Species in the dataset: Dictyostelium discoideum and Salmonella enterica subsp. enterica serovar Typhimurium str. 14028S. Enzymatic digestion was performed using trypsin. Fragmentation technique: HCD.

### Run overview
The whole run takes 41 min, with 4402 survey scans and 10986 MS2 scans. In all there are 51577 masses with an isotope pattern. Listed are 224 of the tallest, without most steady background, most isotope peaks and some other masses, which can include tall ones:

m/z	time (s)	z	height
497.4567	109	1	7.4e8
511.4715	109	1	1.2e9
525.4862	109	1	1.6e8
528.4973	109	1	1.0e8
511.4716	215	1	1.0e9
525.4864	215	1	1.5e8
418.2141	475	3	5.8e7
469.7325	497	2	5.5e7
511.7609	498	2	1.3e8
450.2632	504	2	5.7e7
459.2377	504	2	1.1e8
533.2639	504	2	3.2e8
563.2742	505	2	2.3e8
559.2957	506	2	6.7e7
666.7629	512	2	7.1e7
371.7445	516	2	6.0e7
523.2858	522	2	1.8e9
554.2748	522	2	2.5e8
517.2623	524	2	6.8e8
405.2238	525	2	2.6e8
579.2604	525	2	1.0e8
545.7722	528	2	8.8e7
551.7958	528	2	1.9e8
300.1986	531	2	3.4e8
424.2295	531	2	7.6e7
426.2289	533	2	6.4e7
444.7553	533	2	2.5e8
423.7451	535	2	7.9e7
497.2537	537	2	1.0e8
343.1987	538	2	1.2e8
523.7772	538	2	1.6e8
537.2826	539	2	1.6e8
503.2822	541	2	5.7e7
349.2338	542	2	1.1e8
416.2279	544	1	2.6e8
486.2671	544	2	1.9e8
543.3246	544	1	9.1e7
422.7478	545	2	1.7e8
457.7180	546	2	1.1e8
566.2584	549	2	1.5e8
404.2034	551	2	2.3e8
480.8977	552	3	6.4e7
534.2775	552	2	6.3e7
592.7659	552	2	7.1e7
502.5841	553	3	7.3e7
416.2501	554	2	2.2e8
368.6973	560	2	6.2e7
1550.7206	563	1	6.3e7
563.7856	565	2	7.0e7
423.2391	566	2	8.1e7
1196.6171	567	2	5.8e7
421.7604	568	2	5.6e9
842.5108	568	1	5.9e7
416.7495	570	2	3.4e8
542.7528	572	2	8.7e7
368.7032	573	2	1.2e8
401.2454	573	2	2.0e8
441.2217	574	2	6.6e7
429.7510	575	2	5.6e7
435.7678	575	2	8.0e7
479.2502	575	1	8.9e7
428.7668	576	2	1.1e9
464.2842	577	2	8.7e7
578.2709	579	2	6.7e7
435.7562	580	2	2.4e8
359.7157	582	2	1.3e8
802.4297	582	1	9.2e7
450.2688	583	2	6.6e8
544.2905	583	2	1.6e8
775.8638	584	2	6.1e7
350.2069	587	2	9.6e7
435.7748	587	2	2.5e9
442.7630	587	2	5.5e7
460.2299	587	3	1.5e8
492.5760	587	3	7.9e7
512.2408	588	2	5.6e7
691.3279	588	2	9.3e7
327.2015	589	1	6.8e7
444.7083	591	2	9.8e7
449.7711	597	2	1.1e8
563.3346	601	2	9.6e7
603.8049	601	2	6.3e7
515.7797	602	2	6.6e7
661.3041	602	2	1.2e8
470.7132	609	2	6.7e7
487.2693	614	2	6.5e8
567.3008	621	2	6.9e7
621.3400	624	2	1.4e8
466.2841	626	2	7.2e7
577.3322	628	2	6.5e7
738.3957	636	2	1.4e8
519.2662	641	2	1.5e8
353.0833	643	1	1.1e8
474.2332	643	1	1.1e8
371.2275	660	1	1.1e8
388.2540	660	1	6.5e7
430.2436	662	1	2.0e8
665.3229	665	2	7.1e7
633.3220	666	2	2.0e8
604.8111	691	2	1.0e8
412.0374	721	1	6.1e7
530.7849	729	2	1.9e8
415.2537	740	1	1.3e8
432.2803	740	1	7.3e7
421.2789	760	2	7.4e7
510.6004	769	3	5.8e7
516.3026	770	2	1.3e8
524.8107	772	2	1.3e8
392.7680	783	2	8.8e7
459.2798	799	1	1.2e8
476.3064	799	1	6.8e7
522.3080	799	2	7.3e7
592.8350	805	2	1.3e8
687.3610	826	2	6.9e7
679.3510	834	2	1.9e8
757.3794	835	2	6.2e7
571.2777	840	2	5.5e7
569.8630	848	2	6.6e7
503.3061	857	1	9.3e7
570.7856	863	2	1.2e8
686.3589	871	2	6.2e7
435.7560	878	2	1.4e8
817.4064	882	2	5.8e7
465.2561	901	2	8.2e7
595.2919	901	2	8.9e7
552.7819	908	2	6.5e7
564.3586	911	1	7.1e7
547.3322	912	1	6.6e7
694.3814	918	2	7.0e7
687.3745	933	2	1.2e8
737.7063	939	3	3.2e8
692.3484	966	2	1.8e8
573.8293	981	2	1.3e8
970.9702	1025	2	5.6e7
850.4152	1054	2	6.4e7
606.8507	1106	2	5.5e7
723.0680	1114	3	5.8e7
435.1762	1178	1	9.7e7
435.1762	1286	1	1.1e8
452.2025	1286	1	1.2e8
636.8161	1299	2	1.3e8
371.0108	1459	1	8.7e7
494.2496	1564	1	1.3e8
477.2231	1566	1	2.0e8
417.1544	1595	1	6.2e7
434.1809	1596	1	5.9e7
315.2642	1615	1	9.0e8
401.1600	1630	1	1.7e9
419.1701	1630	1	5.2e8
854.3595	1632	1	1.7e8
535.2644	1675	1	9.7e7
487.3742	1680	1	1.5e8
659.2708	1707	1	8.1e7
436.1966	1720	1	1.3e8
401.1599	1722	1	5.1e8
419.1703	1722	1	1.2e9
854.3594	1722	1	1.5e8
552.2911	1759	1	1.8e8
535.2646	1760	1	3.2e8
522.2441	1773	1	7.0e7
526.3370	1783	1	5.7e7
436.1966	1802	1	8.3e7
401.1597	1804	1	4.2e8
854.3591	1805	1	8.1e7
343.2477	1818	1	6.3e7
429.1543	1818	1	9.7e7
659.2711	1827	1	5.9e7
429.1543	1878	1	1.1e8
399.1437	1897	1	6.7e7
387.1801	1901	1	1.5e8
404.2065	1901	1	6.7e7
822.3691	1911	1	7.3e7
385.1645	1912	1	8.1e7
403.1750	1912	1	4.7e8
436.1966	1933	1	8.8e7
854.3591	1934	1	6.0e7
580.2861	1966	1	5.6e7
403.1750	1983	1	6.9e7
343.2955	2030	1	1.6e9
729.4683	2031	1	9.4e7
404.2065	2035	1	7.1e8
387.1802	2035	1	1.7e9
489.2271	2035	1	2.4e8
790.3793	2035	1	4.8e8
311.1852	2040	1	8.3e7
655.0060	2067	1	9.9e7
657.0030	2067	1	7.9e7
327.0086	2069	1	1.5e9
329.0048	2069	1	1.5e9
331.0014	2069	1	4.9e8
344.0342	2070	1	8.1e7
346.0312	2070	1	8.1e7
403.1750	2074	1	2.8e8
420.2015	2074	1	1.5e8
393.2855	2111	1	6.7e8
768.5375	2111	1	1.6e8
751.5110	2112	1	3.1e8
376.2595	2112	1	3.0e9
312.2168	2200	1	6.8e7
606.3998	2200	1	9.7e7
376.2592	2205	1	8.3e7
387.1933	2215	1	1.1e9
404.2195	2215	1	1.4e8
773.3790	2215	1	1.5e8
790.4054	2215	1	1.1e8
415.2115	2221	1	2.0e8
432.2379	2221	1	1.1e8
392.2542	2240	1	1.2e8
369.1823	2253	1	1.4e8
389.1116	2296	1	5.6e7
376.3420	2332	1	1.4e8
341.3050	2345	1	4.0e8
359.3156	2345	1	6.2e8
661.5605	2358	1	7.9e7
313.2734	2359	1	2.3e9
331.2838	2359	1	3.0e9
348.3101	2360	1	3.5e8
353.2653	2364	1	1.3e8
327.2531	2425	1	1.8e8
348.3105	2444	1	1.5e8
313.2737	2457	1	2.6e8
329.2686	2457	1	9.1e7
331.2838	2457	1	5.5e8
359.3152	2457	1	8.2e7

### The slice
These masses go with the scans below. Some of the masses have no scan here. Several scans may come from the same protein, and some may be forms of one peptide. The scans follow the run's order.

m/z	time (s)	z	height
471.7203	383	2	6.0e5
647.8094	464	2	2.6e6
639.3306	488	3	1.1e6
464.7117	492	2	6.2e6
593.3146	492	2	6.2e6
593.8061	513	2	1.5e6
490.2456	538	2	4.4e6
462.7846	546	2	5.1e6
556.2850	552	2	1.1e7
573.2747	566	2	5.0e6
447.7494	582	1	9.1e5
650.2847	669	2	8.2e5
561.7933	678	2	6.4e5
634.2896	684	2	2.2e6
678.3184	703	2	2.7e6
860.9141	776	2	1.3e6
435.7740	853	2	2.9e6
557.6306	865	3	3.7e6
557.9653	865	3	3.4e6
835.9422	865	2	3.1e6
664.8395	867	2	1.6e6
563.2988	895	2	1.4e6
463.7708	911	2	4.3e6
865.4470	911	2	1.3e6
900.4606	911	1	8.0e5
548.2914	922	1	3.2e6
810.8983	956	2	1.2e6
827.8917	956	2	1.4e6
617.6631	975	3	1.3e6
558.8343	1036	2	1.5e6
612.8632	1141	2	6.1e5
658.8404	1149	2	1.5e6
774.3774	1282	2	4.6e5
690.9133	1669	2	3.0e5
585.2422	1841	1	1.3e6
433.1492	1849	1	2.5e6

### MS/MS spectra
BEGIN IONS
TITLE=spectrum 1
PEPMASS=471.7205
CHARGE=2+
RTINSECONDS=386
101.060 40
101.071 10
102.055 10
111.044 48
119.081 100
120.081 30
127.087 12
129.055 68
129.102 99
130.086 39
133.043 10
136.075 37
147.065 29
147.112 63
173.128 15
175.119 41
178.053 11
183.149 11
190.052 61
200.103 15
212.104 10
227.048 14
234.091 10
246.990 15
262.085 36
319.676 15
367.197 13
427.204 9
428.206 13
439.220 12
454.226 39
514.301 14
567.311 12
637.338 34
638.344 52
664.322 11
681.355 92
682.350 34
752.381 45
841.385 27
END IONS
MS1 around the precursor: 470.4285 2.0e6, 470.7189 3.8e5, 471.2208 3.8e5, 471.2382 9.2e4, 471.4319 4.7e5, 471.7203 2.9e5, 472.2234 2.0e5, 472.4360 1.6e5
Match: TC[Carbamidomethyl]NLSGYK
Match confidence: 99%
Runners-up: nothing close
Fragment annotation:
129.102	y1-H2O+
130.086	y1-NH3+
133.043	imm(C(cam))
136.075	imm(Y)
147.112	y1+
234.091	a2+
262.085	b2+
367.197	y3+
454.226	y4+
567.311	y5+
664.322	y6-NH3+
681.355	y6+
841.385	y7+

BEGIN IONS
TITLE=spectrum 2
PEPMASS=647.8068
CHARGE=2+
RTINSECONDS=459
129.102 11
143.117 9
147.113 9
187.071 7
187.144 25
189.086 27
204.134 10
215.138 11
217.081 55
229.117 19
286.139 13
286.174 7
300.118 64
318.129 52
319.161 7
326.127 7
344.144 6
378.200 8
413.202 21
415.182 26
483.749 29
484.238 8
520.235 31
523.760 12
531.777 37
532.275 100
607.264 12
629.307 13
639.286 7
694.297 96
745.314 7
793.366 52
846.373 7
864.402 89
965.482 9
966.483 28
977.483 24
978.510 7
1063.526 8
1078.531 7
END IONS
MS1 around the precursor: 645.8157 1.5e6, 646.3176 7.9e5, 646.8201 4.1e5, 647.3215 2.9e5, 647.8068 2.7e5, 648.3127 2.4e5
Match: SETIAVSSGSGDGK
Match confidence: 99%
Runners-up: nothing close
Fragment annotation:
129.102	y1-H2O+
147.113	y1+
187.144	internal TI-CO
189.086	a2+
204.134	y2+
215.138	internal TI
217.081	b2+
286.174	internal TIA
300.118	b3-H2O+
318.129	b3+
319.161	y3+
413.202	b4-H2O+
484.238	b5-H2O+
520.235	y6+
607.264	y7+
694.297	y8+
793.366	y9+
864.402	y10+
977.483	y11+
1078.531	y12+

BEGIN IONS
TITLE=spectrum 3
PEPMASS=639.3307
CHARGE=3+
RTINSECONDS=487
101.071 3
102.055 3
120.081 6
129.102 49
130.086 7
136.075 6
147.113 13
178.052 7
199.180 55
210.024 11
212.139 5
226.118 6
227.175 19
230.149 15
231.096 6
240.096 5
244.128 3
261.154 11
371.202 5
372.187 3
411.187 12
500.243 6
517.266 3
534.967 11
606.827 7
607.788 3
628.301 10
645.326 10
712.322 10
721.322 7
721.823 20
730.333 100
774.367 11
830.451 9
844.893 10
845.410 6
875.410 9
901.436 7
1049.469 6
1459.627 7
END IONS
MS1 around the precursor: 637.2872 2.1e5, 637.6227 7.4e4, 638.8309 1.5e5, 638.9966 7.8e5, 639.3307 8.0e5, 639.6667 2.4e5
Match: ILTKPPTDSSTEQQQNK picked at isotope +1
Match confidence: 99%
Runners-up: nothing close
Fragment annotation:
101.071	imm(Q)
102.055	imm(E)
129.102	y1-H2O+
130.086	y1-NH3+
147.113	y1+
199.180	a2+
212.139	internal TK-H2O
227.175	b2+
230.149	internal TK
231.096	internal TE
244.128	y2-NH3+
261.154	y2+
371.202	y3-H2O+
372.187	y3-NH3+
411.187	internal PPTD
500.243	y4-NH3+
517.266	y4+
628.301	y5-NH3+
645.326	y5+
721.322	y13-H2O++
721.823	y13-NH3++
730.333	y13++
774.367	y6+
844.893	y15++
875.410	y7+
901.436	y16++
1049.469	y9+
1459.627	y13+

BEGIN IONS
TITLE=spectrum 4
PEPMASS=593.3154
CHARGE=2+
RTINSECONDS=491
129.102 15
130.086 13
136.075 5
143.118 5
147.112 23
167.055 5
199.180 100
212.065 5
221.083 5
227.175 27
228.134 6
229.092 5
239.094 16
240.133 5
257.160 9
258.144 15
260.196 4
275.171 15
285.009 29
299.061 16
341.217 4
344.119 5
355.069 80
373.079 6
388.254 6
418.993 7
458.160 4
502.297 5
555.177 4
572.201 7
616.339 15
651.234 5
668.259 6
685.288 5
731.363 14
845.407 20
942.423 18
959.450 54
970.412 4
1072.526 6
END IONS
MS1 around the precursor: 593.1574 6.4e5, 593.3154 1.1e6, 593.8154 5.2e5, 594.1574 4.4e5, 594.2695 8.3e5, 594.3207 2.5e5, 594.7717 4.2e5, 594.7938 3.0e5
Match: LLNNDNNIQK
Match confidence: 99%
Runners-up: nothing close
Fragment annotation:
129.102	y1-H2O+
130.086	y1-NH3+
147.112	y1+
199.180	a2+
227.175	b2+
228.134	internal LN
229.092	internal NN
257.160	y2-H2O+
258.144	y2-NH3+
275.171	y2+
341.217	b3+
344.119	internal NND
388.254	y3+
458.160	internal NNDN
502.297	y4+
616.339	y5+
731.363	y6+
845.407	y7+
942.423	y8-NH3+
959.450	y8+
1072.526	y9+

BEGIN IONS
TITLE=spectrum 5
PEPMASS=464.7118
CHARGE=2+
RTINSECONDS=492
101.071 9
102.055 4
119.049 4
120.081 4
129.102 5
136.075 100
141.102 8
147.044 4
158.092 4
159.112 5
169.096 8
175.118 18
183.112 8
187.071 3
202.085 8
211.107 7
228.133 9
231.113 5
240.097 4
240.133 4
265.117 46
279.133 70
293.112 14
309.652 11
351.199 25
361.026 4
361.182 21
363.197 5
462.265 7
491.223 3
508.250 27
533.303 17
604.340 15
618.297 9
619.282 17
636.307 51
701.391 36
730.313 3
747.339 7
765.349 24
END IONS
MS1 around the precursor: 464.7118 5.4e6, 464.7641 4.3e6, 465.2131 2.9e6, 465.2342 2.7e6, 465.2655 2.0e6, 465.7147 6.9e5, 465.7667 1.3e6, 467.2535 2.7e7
Match: YEQFGER
Match confidence: 99%
Runners-up: nothing close
Fragment annotation:
101.071	imm(Q)
102.055	imm(E)
120.081	imm(F)
136.075	imm(Y)
158.092	y1-NH3+
175.118	y1+
187.071	internal GE
265.117	a2+
293.112	b2+
309.652	y5-H2O++
361.182	y3+
491.223	y4-NH3+
508.250	y4+
618.297	y5-H2O+
619.282	y5-NH3+
636.307	y5+
747.339	y6-H2O+
765.349	y6+
Apparently also in the isolation window: LNPAAVSTR (2+), giving b2+ 228.133, y3+ 363.197, y4+ 462.265, y5+ 533.303, y6+ 604.340, y7+ 701.391

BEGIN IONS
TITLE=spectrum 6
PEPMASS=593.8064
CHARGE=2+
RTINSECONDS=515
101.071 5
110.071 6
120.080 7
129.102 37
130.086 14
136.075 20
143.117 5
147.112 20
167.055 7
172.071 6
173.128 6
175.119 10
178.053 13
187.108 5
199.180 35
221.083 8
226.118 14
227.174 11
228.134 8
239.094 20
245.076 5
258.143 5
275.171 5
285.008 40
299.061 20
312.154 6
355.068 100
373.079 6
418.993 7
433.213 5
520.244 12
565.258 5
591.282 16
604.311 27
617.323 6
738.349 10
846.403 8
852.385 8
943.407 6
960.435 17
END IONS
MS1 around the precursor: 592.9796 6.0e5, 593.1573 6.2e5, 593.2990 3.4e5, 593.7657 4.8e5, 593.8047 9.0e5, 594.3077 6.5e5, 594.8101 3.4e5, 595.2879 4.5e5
Compared with scan 4, this peptide measures about 0.98 Da heavier. Recurring here: that scan's b2+, y1+ and y2+. Shifted by that mass: scan 4's y5+ to 617.323, y8+ to 960.435.
Match: LLNNDN[Deamidated]NIQK
Match confidence: 50%
Runners-up: LLNNDNN[Deamidated]IQK (40%)
Fragment annotation (top candidate):
101.071	imm(Q)
129.102	y1-H2O+
130.086	y1-NH3+
147.112	y1+
199.180	a2+
227.174	b2+
258.143	y2-NH3+
275.171	y2+
617.323	y5+
943.407	y8-NH3+
960.435	y8+

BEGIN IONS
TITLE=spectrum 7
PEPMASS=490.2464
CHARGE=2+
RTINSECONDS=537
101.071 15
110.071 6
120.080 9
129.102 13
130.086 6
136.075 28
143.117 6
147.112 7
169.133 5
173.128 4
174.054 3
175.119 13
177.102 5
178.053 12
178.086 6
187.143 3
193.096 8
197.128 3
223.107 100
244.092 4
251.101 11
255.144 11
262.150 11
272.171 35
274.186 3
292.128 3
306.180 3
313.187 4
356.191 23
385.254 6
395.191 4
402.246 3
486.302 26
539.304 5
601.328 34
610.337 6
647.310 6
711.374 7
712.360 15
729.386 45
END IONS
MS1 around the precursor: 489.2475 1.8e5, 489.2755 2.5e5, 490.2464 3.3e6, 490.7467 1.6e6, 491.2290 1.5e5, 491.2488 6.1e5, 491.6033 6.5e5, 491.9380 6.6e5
Match: SYQDTIPR
Match confidence: 99%
Runners-up: nothing close
Fragment annotation:
101.071	imm(Q)
136.075	imm(Y)
175.119	y1+
223.107	a2+
244.092	internal QD
251.101	b2+
255.144	y2-NH3+
272.171	y2+
292.128	internal YQ
356.191	y6-H2O++
385.254	y3+
486.302	y4+
601.328	y5+
711.374	y6-H2O+
712.360	y6-NH3+
729.386	y6+

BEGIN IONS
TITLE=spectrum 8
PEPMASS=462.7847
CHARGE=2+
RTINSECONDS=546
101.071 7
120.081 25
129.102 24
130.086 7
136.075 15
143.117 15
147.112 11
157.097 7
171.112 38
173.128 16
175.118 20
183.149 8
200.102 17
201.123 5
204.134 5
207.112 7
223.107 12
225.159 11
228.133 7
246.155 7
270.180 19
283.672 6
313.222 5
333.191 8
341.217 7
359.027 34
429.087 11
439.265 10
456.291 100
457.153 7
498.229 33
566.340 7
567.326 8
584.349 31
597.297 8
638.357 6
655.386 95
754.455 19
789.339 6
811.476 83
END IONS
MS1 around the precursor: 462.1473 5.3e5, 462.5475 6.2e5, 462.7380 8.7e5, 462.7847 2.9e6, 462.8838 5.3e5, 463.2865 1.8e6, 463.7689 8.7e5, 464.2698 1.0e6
Match: IGVAQPIAR
Match confidence: 99%
Runners-up: nothing close
Fragment annotation:
101.071	imm(Q)
129.102	internal GV-CO
143.117	a2+
157.097	internal GV
171.112	b2+
175.118	y1+
200.102	internal AQ
228.133	internal GVA
246.155	y2+
270.180	b3+
313.222	a4+
341.217	b4+
439.265	y4-NH3+
456.291	y4+
567.326	y5-NH3+
584.349	y5+
638.357	y6-NH3+
655.386	y6+
754.455	y7+
811.476	y8+

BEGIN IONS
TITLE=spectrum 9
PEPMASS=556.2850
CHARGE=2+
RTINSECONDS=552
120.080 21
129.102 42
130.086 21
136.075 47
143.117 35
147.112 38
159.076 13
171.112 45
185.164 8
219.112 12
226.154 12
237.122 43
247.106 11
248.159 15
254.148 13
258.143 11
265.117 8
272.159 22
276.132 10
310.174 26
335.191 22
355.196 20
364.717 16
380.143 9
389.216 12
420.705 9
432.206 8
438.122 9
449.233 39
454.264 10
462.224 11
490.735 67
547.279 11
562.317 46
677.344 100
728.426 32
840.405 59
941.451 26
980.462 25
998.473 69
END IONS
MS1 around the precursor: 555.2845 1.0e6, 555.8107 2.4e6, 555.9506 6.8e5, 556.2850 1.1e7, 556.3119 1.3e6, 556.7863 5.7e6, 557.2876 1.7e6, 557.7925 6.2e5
Match: LGTYDINSTK
Match confidence: 99%
Runners-up: nothing close
Fragment annotation:
129.102	y1-H2O+
130.086	y1-NH3+
136.075	imm(Y)
143.117	a2+
147.112	y1+
159.076	internal GT
171.112	b2+
237.122	internal TY-CO
247.106	internal TY-H2O
248.159	y2+
254.148	b3-H2O+
265.117	internal TY
272.159	b3+
335.191	y3+
380.143	internal TYD
420.705	y7++
432.206	y4-NH3+
449.233	y4+
462.224	y8-H2O++
490.735	y9-H2O++
547.279	prec-H2O++
562.317	y5+
677.344	y6+
840.405	y7+
941.451	y8+
980.462	y9-H2O+
998.473	y9+

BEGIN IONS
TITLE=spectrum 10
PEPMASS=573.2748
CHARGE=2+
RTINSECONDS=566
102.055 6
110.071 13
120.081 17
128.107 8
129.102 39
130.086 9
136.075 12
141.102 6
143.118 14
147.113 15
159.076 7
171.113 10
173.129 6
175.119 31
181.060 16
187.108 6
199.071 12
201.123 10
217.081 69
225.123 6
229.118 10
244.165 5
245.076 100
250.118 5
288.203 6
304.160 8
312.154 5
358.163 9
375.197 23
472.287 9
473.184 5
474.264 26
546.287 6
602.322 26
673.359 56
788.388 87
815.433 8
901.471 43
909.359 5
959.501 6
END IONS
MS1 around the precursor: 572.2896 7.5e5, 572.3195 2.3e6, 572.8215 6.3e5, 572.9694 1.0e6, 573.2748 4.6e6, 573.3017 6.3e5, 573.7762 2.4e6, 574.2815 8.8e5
Match: DELDAQVAER
Match confidence: 99%
Runners-up: nothing close
Fragment annotation:
102.055	imm(E)
143.118	internal VA-CO
171.113	internal VA
175.119	y1+
201.123	internal LD-CO
217.081	a2+
229.118	internal LD
245.076	b2+
304.160	y2+
358.163	b3+
375.197	y3+
473.184	b4+
474.264	y4+
602.322	y5+
673.359	y6+
788.388	y7+
901.471	y8+

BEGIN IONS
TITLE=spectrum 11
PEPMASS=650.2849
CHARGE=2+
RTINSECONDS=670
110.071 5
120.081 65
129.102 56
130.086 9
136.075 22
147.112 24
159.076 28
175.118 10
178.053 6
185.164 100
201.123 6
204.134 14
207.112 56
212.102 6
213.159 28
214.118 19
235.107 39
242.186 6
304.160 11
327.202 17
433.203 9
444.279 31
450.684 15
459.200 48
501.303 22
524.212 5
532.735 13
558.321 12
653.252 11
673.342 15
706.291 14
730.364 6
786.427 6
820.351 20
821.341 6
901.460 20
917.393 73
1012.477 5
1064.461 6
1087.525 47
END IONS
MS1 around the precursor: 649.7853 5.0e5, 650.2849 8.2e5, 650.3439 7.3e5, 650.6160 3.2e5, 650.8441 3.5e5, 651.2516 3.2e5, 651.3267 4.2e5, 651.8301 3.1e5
Match: SFFPNGTDEER picked at isotope +1
Match confidence: 99%
Runners-up: nothing close
Fragment annotation:
120.081	imm(F)
159.076	internal GT
175.118	y1+
207.112	a2+
212.102	internal PN
235.107	b2+
304.160	y2+
433.203	y3+
450.684	y8-NH3++
459.200	y8++
532.735	y9++
706.291	y6+
917.393	y8+
1064.461	y9+

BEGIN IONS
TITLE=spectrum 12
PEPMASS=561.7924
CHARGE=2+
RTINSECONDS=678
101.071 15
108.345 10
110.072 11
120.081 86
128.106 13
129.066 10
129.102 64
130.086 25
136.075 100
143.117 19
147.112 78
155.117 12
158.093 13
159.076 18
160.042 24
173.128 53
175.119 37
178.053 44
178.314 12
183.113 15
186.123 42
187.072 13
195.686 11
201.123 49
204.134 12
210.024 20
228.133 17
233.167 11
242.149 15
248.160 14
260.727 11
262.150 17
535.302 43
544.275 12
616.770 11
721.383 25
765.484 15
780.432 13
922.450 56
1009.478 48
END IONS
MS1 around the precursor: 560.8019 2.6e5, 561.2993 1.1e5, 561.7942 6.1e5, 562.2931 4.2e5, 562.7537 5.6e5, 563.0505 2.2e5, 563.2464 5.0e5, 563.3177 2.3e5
Match: LSSNWSSLTK
Match confidence: 95%
Runners-up: nothing close
Fragment annotation:
129.102	y1-H2O+
130.086	y1-NH3+
147.112	y1+
173.128	a2+
183.113	b2-H2O+
201.123	b2+
248.160	y2+
535.302	y5+
721.383	y6+
922.450	y8+
1009.478	y9+

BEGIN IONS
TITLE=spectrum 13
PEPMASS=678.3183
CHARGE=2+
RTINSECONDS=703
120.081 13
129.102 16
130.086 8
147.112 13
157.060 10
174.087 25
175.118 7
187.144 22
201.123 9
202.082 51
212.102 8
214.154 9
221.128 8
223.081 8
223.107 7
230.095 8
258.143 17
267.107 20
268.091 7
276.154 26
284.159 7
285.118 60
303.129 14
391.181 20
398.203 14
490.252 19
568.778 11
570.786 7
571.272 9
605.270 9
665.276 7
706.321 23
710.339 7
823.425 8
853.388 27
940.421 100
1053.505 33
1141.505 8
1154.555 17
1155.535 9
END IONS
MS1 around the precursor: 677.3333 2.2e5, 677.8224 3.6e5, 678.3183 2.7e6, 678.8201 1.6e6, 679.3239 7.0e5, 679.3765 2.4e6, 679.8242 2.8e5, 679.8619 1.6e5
Match: NSTISFTDVDEK
Match confidence: 99%
Runners-up: nothing close
Fragment annotation:
120.081	imm(F)
129.102	y1-H2O+
130.086	y1-NH3+
147.112	y1+
174.087	a2+
201.123	internal IS
202.082	b2+
258.143	y2-H2O+
276.154	y2+
285.118	b3-H2O+
303.129	b3+
391.181	y3+
398.203	b4-H2O+
490.252	y4+
568.778	y10-H2O++
605.270	y5+
706.321	y6+
853.388	y7+
940.421	y8+
1053.505	y9+
1154.555	y10+

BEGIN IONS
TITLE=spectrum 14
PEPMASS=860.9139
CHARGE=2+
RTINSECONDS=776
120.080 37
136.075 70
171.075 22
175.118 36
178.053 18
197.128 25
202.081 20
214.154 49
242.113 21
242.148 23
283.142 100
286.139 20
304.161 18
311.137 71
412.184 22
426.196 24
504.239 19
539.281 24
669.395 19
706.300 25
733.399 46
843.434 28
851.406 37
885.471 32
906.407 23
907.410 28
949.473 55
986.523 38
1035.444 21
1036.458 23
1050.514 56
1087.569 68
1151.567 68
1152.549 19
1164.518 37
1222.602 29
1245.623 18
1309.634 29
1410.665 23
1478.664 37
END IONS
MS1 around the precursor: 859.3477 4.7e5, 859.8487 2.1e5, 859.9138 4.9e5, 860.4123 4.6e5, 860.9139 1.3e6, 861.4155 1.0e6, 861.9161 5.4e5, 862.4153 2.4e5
Match: YFTSATTSEGAM[Oxidation]VLAR
Match confidence: 99%
Runners-up: nothing close
Fragment annotation:
120.080	imm(F)
136.075	imm(Y)
175.118	y1+
283.142	a2+
311.137	b2+
412.184	b3+
733.399	y7+
885.471	y9-CH4SO+
949.473	y9+
986.523	y10-CH4SO+
1050.514	y10+
1087.569	y11-CH4SO+
1151.567	y11+
1222.602	y12+
1309.634	y13+

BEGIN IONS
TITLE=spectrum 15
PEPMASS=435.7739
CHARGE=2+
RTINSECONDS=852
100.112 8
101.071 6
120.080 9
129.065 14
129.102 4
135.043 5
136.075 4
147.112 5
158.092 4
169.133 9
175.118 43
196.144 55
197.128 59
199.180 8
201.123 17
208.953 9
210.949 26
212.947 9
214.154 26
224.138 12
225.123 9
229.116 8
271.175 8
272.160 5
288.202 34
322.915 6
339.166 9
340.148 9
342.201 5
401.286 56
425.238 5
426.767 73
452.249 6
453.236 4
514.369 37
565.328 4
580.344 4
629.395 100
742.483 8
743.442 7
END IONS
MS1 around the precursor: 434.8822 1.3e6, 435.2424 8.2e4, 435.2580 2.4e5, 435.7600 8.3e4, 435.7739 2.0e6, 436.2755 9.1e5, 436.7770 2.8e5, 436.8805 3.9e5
Match: QIDLLLR
Match confidence: 98%
Runners-up: nothing close
Fragment annotation:
101.071	a1+
158.092	y1-NH3+
175.118	y1+
201.123	internal ID-CO
214.154	a2+
224.138	b2-H2O+
225.123	b2-NH3+
229.116	internal ID
271.175	y2-NH3+
288.202	y2+
339.166	b3-H2O+
340.148	b3-NH3+
342.201	internal IDL
401.286	y3+
426.767	prec-H2O++
452.249	b4-H2O+
453.236	b4-NH3+
514.369	y4+
565.328	b5-H2O+
629.395	y5+
742.483	y6+

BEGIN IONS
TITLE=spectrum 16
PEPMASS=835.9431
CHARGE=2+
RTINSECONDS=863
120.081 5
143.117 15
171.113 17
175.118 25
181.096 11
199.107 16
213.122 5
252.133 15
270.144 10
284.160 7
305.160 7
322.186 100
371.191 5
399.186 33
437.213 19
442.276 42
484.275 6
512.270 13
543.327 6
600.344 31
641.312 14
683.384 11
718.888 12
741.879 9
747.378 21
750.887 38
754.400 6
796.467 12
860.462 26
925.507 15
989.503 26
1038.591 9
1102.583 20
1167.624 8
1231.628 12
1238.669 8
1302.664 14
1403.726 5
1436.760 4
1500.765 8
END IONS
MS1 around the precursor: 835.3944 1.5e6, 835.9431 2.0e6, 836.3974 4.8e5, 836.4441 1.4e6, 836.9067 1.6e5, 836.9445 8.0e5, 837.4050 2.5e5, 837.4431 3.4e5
Match: AVPTAELELM[Oxidation]GTPAVR
Match confidence: 99%
Runners-up: nothing close
Fragment annotation:
143.117	a2+
171.113	b2+
175.118	y1+
181.096	internal PT-H2O
199.107	internal PT
252.133	internal PTA-H2O
270.144	internal PTA
399.186	internal PTAE
442.276	y4+
512.270	internal PTAEL
543.327	y5+
600.344	y6+
641.312	internal PTAELE
683.384	y7-CH4SO+
718.888	y14-CH4SO++
741.879	y14-H2O++
747.378	y7+
750.887	y14++
796.467	y8-CH4SO+
860.462	y8+
925.507	y9-CH4SO+
989.503	y9+
1038.591	y10-CH4SO+
1102.583	y10+
1167.624	y11-CH4SO+
1231.628	y11+
1238.669	y12-CH4SO+
1302.664	y12+
1403.726	y13+
1436.760	y14-CH4SO+
1500.765	y14+

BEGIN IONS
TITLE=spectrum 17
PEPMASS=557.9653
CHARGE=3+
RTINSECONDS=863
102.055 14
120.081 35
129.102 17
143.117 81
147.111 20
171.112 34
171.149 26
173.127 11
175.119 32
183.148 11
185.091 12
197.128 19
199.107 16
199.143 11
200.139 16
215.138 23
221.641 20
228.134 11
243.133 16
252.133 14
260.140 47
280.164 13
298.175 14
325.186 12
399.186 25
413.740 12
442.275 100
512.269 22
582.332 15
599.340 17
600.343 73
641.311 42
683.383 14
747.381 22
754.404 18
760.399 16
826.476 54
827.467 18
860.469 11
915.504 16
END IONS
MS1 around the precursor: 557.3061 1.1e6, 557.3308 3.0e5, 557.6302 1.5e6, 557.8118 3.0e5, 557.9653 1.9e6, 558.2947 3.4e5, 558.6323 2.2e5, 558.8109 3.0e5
Match: AVPTAELELM[Oxidation]GTPAVR picked at isotope +1
Match confidence: 90%
Runners-up: nothing close
Fragment annotation:
102.055	imm(E)
143.117	a2+
171.112	b2+
175.119	y1+
221.641	y4++
280.164	internal VPT-H2O
298.175	internal VPT
399.186	internal PTAE
442.275	y4+
512.269	internal PTAEL
582.332	y6-H2O+
600.343	y6+
641.311	internal PTAELE
683.383	y7-CH4SO+
747.381	y7+
860.469	y8+

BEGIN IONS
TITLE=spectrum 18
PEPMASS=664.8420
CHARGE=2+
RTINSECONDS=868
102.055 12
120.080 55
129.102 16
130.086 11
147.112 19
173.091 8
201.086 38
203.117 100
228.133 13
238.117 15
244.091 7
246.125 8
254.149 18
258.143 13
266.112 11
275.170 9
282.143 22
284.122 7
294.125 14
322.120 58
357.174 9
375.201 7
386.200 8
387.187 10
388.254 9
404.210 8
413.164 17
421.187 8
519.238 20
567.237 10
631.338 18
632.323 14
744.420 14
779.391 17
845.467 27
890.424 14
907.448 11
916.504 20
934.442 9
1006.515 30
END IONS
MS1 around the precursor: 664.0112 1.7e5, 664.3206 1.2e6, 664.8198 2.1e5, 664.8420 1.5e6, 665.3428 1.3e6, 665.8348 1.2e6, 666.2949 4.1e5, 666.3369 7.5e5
Match: [Gln->pyro-Glu]-QTAEATLNELQK
Match confidence: 90%
Runners-up: nothing close
Fragment annotation:
102.055	imm(E)
129.102	y1-H2O+
130.086	y1-NH3+
147.112	y1+
258.143	y2-NH3+
266.112	b3-H2O+
275.170	y2+
284.122	b3+
357.174	internal LNE
388.254	y3+
413.164	b4+
567.237	b6-H2O+
631.338	y5+
744.420	y6+
845.467	y7+
916.504	y8+

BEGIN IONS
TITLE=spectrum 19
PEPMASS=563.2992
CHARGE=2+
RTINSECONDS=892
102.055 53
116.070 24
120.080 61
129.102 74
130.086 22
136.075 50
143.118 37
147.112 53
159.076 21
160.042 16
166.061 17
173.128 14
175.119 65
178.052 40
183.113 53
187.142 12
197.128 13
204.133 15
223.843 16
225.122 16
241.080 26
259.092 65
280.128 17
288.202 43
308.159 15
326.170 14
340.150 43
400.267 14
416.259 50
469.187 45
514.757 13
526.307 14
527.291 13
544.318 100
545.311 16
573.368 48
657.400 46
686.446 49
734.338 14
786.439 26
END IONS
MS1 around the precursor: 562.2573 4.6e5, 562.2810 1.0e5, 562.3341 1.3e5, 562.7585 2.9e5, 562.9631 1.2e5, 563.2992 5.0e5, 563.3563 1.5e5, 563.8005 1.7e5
Match: [Gln->pyro-Glu]-QVEEIQQLR
Match confidence: 99%
Runners-up: nothing close
Fragment annotation:
102.055	imm(E)
175.119	y1+
183.113	a2+
288.202	y2+
340.150	b3+
416.259	y3+
469.187	b4+
526.307	y4-H2O+
527.291	y4-NH3+
544.318	y4+
657.400	y5+
786.439	y6+

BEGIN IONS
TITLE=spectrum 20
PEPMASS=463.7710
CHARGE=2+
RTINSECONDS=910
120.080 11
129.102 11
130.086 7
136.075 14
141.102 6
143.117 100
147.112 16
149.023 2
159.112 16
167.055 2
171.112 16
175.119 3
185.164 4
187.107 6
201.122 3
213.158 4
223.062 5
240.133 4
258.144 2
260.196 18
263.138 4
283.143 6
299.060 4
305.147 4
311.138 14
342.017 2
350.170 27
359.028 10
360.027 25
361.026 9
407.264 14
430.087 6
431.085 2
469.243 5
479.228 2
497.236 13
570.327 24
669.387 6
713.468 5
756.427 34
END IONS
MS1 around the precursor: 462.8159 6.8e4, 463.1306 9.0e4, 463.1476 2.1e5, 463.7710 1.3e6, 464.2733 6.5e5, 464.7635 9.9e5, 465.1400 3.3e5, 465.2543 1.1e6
Match: GLSVYFIK
Match confidence: 99%
Runners-up: nothing close
Fragment annotation:
120.080	imm(F)
129.102	y1-H2O+
130.086	y1-NH3+
136.075	imm(Y)
143.117	a2+
147.112	y1+
159.112	internal SV-CO
171.112	b2+
187.107	internal SV
201.122	internal LS
240.133	b3-H2O+
258.144	b3+
260.196	y2+
263.138	internal VY
283.143	internal YF-CO
311.138	internal YF
350.170	internal SVY
407.264	y3+
497.236	internal SVYF
570.327	y4+
756.427	y6+

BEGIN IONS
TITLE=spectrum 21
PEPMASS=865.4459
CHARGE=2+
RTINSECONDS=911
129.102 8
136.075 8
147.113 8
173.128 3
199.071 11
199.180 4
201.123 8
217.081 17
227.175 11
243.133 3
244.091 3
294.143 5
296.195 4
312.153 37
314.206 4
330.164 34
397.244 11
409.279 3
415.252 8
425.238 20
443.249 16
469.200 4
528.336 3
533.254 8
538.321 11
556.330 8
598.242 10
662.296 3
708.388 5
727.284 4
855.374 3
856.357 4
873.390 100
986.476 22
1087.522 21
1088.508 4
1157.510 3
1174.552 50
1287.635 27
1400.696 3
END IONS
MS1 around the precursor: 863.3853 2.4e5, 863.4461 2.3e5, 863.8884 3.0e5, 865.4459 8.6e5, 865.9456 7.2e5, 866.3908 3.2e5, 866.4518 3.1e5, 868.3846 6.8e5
Match: ESILLSTLPNEQEEK
Match confidence: 99%
Runners-up: nothing close
Fragment annotation:
129.102	y1-H2O+
147.113	y1+
173.128	internal SI-CO
199.071	b2-H2O+
199.180	internal IL-CO
201.123	internal SI
217.081	b2+
227.175	internal IL
244.091	internal NE
296.195	internal SIL-H2O
312.153	b3-H2O+
314.206	internal SIL
330.164	b3+
415.252	a4+
425.238	b4-H2O+
443.249	b4+
469.200	internal PNEQ
528.336	a5+
533.254	y4+
538.321	b5-H2O+
556.330	b5+
598.242	internal PNEQE
662.296	y5+
727.284	internal PNEQEE
855.374	y7-H2O+
856.357	y7-NH3+
873.390	y7+
986.476	y8+
1087.522	y9+
1174.552	y10+
1287.635	y11+

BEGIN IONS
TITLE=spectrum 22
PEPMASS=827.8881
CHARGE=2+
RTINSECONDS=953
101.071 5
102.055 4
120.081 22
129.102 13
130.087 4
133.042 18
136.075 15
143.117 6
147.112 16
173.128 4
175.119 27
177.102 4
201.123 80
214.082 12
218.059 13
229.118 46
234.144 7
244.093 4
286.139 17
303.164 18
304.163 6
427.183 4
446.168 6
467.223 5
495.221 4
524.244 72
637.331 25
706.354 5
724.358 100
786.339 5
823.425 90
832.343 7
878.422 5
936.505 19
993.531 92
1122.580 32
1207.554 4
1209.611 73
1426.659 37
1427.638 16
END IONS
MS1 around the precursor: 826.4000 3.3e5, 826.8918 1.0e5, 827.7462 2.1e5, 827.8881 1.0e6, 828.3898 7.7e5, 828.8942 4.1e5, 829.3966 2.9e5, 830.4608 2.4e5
Match: DIGC[Carbamidomethyl]SEGLVSIGYER
Match confidence: 99%
Runners-up: nothing close
Fragment annotation:
102.055	imm(E)
133.042	imm(C(cam))
136.075	imm(Y)
175.119	y1+
201.123	a2+
218.059	internal GC[Carbamidomethyl]
229.118	b2+
286.139	b3+
304.163	y2+
446.168	b4+
467.223	y3+
524.244	y4+
637.331	y5+
706.354	y6-H2O+
724.358	y6+
823.425	y7+
832.343	b8+
936.505	y8+
993.531	y9+
1122.580	y10+
1209.611	y11+
1426.659	y13+

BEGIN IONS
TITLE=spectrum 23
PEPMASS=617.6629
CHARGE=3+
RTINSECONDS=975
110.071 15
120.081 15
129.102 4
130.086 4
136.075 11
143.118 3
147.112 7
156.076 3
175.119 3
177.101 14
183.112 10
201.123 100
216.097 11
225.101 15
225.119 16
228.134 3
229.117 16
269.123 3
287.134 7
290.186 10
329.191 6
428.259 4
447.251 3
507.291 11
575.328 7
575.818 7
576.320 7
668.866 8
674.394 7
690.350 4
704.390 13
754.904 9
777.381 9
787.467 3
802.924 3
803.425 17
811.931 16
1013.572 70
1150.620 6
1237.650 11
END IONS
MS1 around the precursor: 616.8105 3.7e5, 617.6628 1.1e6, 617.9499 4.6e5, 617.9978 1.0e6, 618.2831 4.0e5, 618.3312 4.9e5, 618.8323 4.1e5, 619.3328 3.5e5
Match: DLNTAVSHPEIVFVGPR
Match confidence: 99%
Runners-up: nothing close
Fragment annotation:
110.071	imm(H)
120.081	imm(F)
175.119	y1+
201.123	a2+
216.097	internal NT
228.134	internal LN
229.117	b2+
269.123	internal NTA-H2O
287.134	internal NTA
329.191	y3+
428.259	y4+
507.291	y9++
575.328	y5+
575.818	y10++
576.320	y10++ 13C
668.866	y12++
674.394	y6+
704.390	y13++
754.904	y14++
787.467	y7+
802.924	y15-H2O++
803.425	y15-NH3++
811.931	y15++
1013.572	y9+
1150.620	y10+
1237.650	y11+

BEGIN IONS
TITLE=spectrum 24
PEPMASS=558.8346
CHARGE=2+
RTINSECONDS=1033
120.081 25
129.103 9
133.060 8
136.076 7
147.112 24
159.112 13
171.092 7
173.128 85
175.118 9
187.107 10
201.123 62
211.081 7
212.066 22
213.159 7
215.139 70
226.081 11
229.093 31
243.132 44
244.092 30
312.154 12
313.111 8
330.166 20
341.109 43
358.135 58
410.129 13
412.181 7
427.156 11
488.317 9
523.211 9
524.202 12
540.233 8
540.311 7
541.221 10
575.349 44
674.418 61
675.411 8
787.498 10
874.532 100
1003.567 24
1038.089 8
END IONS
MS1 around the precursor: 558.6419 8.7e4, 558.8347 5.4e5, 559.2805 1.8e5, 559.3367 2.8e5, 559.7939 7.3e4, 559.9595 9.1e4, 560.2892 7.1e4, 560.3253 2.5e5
Match: IESIVSSLLR
Match confidence: 99%
Runners-up: nothing close
Fragment annotation:
159.112	internal VS-CO
173.128	internal SI-CO
175.118	y1+
187.107	internal VS
201.123	internal SI
213.159	internal IV
215.139	a2+
243.132	b2+
312.154	b3-H2O+
330.166	b3+
488.317	y4+
575.349	y5+
674.418	y6+
787.498	y7+
874.532	y8+
1003.567	y9+

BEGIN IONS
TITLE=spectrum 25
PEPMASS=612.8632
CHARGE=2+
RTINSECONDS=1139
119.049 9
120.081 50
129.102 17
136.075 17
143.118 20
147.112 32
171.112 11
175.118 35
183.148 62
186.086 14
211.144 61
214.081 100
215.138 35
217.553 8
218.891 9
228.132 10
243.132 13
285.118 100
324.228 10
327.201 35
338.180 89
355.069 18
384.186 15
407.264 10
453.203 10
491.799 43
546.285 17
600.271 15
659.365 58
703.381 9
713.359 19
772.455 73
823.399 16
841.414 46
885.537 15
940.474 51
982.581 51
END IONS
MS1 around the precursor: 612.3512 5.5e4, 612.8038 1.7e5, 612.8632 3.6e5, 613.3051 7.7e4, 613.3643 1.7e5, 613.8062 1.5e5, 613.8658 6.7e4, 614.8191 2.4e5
Match: LEPLLLELER
Match confidence: 99%
Runners-up: nothing close
Fragment annotation:
175.118	y1+
215.138	a2+
243.132	b2+
324.228	internal PLL
491.799	y8++
546.285	y4+
659.365	y5+
772.455	y6+
885.537	y7+
982.581	y8+

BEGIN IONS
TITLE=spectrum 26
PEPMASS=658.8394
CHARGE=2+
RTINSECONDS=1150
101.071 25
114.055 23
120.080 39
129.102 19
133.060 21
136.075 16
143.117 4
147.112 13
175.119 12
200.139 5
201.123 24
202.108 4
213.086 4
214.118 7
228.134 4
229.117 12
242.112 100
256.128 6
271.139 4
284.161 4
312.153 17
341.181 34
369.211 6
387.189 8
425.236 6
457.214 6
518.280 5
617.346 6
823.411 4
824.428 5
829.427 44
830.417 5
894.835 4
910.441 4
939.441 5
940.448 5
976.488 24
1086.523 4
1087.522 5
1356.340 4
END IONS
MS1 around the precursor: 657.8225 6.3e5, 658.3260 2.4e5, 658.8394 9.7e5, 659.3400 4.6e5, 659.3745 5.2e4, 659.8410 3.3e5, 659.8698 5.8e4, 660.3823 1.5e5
Match: [Acetyl]-AQVFPDVIEEK
Match confidence: 99%
Runners-up: nothing close
Fragment annotation:
101.071	imm(Q)
114.055	b1+
120.080	imm(F)
129.102	y1-H2O+
147.112	y1+
200.139	internal QV-CO
213.086	internal PD
214.118	a2+
228.134	internal QV
242.112	b2+
312.153	internal PDV
341.181	b3+
387.189	y3-H2O+
425.236	internal PDVI
518.280	y4+
617.346	y5+
829.427	y7+
976.488	y8+

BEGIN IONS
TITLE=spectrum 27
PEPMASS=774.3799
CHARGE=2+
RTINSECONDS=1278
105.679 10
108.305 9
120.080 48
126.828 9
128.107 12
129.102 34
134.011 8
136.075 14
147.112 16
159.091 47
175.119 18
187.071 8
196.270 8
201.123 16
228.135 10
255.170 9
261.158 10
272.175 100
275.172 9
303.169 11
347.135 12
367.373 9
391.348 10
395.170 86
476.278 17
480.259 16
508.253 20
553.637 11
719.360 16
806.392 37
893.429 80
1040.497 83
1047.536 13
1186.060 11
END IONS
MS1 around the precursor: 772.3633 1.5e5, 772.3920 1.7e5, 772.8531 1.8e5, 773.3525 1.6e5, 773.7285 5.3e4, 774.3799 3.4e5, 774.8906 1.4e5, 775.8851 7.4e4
Match: [Gln->pyro-Glu]-QPWIFSSGADSTIR
Match confidence: 95%
Runners-up: nothing close
Fragment annotation:
120.080	imm(F)
159.091	imm(W)
175.119	y1+
187.071	internal AD
261.158	internal IF
395.170	b3+
476.278	y4+
480.259	a4+
508.253	b4+
719.360	y7+
806.392	y8+
893.429	y9+
1040.497	y10+

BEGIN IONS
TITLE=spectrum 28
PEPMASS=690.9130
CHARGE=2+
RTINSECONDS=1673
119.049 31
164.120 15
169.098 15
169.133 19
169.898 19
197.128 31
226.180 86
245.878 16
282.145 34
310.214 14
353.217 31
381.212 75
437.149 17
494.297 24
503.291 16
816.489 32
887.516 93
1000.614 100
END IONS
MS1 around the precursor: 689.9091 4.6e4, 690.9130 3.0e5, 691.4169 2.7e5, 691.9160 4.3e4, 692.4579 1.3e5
Match: [Formyl]-GVPVIASILNITR
Match confidence: 40%
Runners-up: something else (60%)
Fragment annotation:
169.133	internal VP-CO
197.128	internal VP
282.145	b3+
310.214	internal PVI
353.217	a4+
381.212	b4+
494.297	b5+
503.291	y4+
816.489	y7+
887.516	y8+
1000.614	y9+

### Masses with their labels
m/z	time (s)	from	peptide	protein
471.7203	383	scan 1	TC[Carbamidomethyl]NLSGYK	Acyl-CoA dehydrogenase family member 11 (Q55BV1)
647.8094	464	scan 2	SETIAVSSGSGDGK	Acyl-CoA dehydrogenase family member 11 (Q55BV1)
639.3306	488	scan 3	ILTKPPTDSSTEQQQNK picked at isotope +1	DDB_G0281839
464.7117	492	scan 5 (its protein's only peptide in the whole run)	YEQFGER	Transmembrane protein (Q54XY5) (rests on one peptide)
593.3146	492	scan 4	LLNNDNNIQK	Acyl-CoA dehydrogenase family member 11 (Q55BV1)
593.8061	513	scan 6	LLNNDN[Deamidated]NIQK (site uncertain)	Acyl-CoA dehydrogenase family member 11 (Q55BV1)
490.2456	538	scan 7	SYQDTIPR	dlpA
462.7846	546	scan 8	IGVAQPIAR	EGF-like domain-containing protein (Q55E77)
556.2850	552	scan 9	LGTYDINSTK	Acyl-CoA dehydrogenase family member 11 (Q55BV1)
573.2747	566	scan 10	DELDAQVAER	Acyl-CoA dehydrogenase family member 11 (Q55BV1)
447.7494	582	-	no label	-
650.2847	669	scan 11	SFFPNGTDEER picked at isotope +1	DDB_G0281839
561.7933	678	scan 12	LSSNWSSLTK	CCAAT-binding factor domain-containing protein (Q553S0)
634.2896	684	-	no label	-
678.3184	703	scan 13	NSTISFTDVDEK	Acyl-CoA dehydrogenase family member 11 (Q55BV1)
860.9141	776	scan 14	YFTSATTSEGAM[Oxidation]VLAR	Acyl-CoA dehydrogenase family member 11 (Q55BV1)
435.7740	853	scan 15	QIDLLLR	Acyl-CoA dehydrogenase family member 11 (Q55BV1)
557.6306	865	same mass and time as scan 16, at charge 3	AVPTAELELM[Oxidation]GTPAVR	Acyl-CoA dehydrogenase family member 11 (Q55BV1)
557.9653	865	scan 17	AVPTAELELM[Oxidation]GTPAVR picked at isotope +1	Acyl-CoA dehydrogenase family member 11 (Q55BV1)
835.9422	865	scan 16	AVPTAELELM[Oxidation]GTPAVR	Acyl-CoA dehydrogenase family member 11 (Q55BV1)
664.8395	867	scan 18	[Gln->pyro-Glu]-QTAEATLNELQK	dlpA
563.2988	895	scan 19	[Gln->pyro-Glu]-QVEEIQQLR	Uncharacterized protein (Q54P57)
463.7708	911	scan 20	GLSVYFIK	Acyl-CoA dehydrogenase family member 11 (Q55BV1)
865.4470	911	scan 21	ESILLSTLPNEQEEK	CCAAT-binding factor domain-containing protein (Q553S0)
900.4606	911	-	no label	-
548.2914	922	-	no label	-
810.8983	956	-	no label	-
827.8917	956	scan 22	DIGC[Carbamidomethyl]SEGLVSIGYER	Acyl-CoA dehydrogenase family member 11 (Q55BV1)
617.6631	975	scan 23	DLNTAVSHPEIVFVGPR	dlpA
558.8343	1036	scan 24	IESIVSSLLR	dlpA
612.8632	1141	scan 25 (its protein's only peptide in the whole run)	LEPLLLELER	6-phosphofructo-2-kinase domain-containing protein (Q54SI2) (rests on one peptide)
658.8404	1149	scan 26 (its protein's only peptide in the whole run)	[Acetyl]-AQVFPDVIEEK	abcH2 (rests on one peptide)
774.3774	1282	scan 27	[Gln->pyro-Glu]-QPWIFSSGADSTIR	DDB_G0281839
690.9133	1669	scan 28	[Formyl]-GVPVIASILNITR (only a guess)	Acyl-CoA dehydrogenase family member 11 (Q55BV1), if the peptide is right
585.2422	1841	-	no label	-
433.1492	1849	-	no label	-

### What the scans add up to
- Scans 1, 2, 4, 6, 9, 10, 13, 14, 15, 16, 17, 20 and 22: 11 peptides of Acyl-CoA dehydrogenase family member 11 (DDB_G0270352, Q55BV1). These scans cover residues 106-120, 201-238, 255-262, 286-301, 402-408, 495-504, 560-569, 583-594 and 614-623 of its 628 residues. Scan 28 may belong here too.
- Scans 3, 11 and 27: 3 peptides of Ribosome biogenesis protein BOP1 homolog (DDB_G0281839, Q54TD8). These scans cover residues 315-325, 577-593 and 816-829 of its 833 residues.
- Scans 7, 18, 23 and 24: 4 peptides of Dynamin-like protein A (dlpA, Q55F94). These scans cover residues 187-203, 331-340, 472-479 and 489-500 of its 880 residues.
- Scans 12 and 21: 2 peptides of CCAAT-binding factor domain-containing protein (DDB_G0275403, Q553S0). These scans cover residues 212-226 and 393-402 of its 712 residues.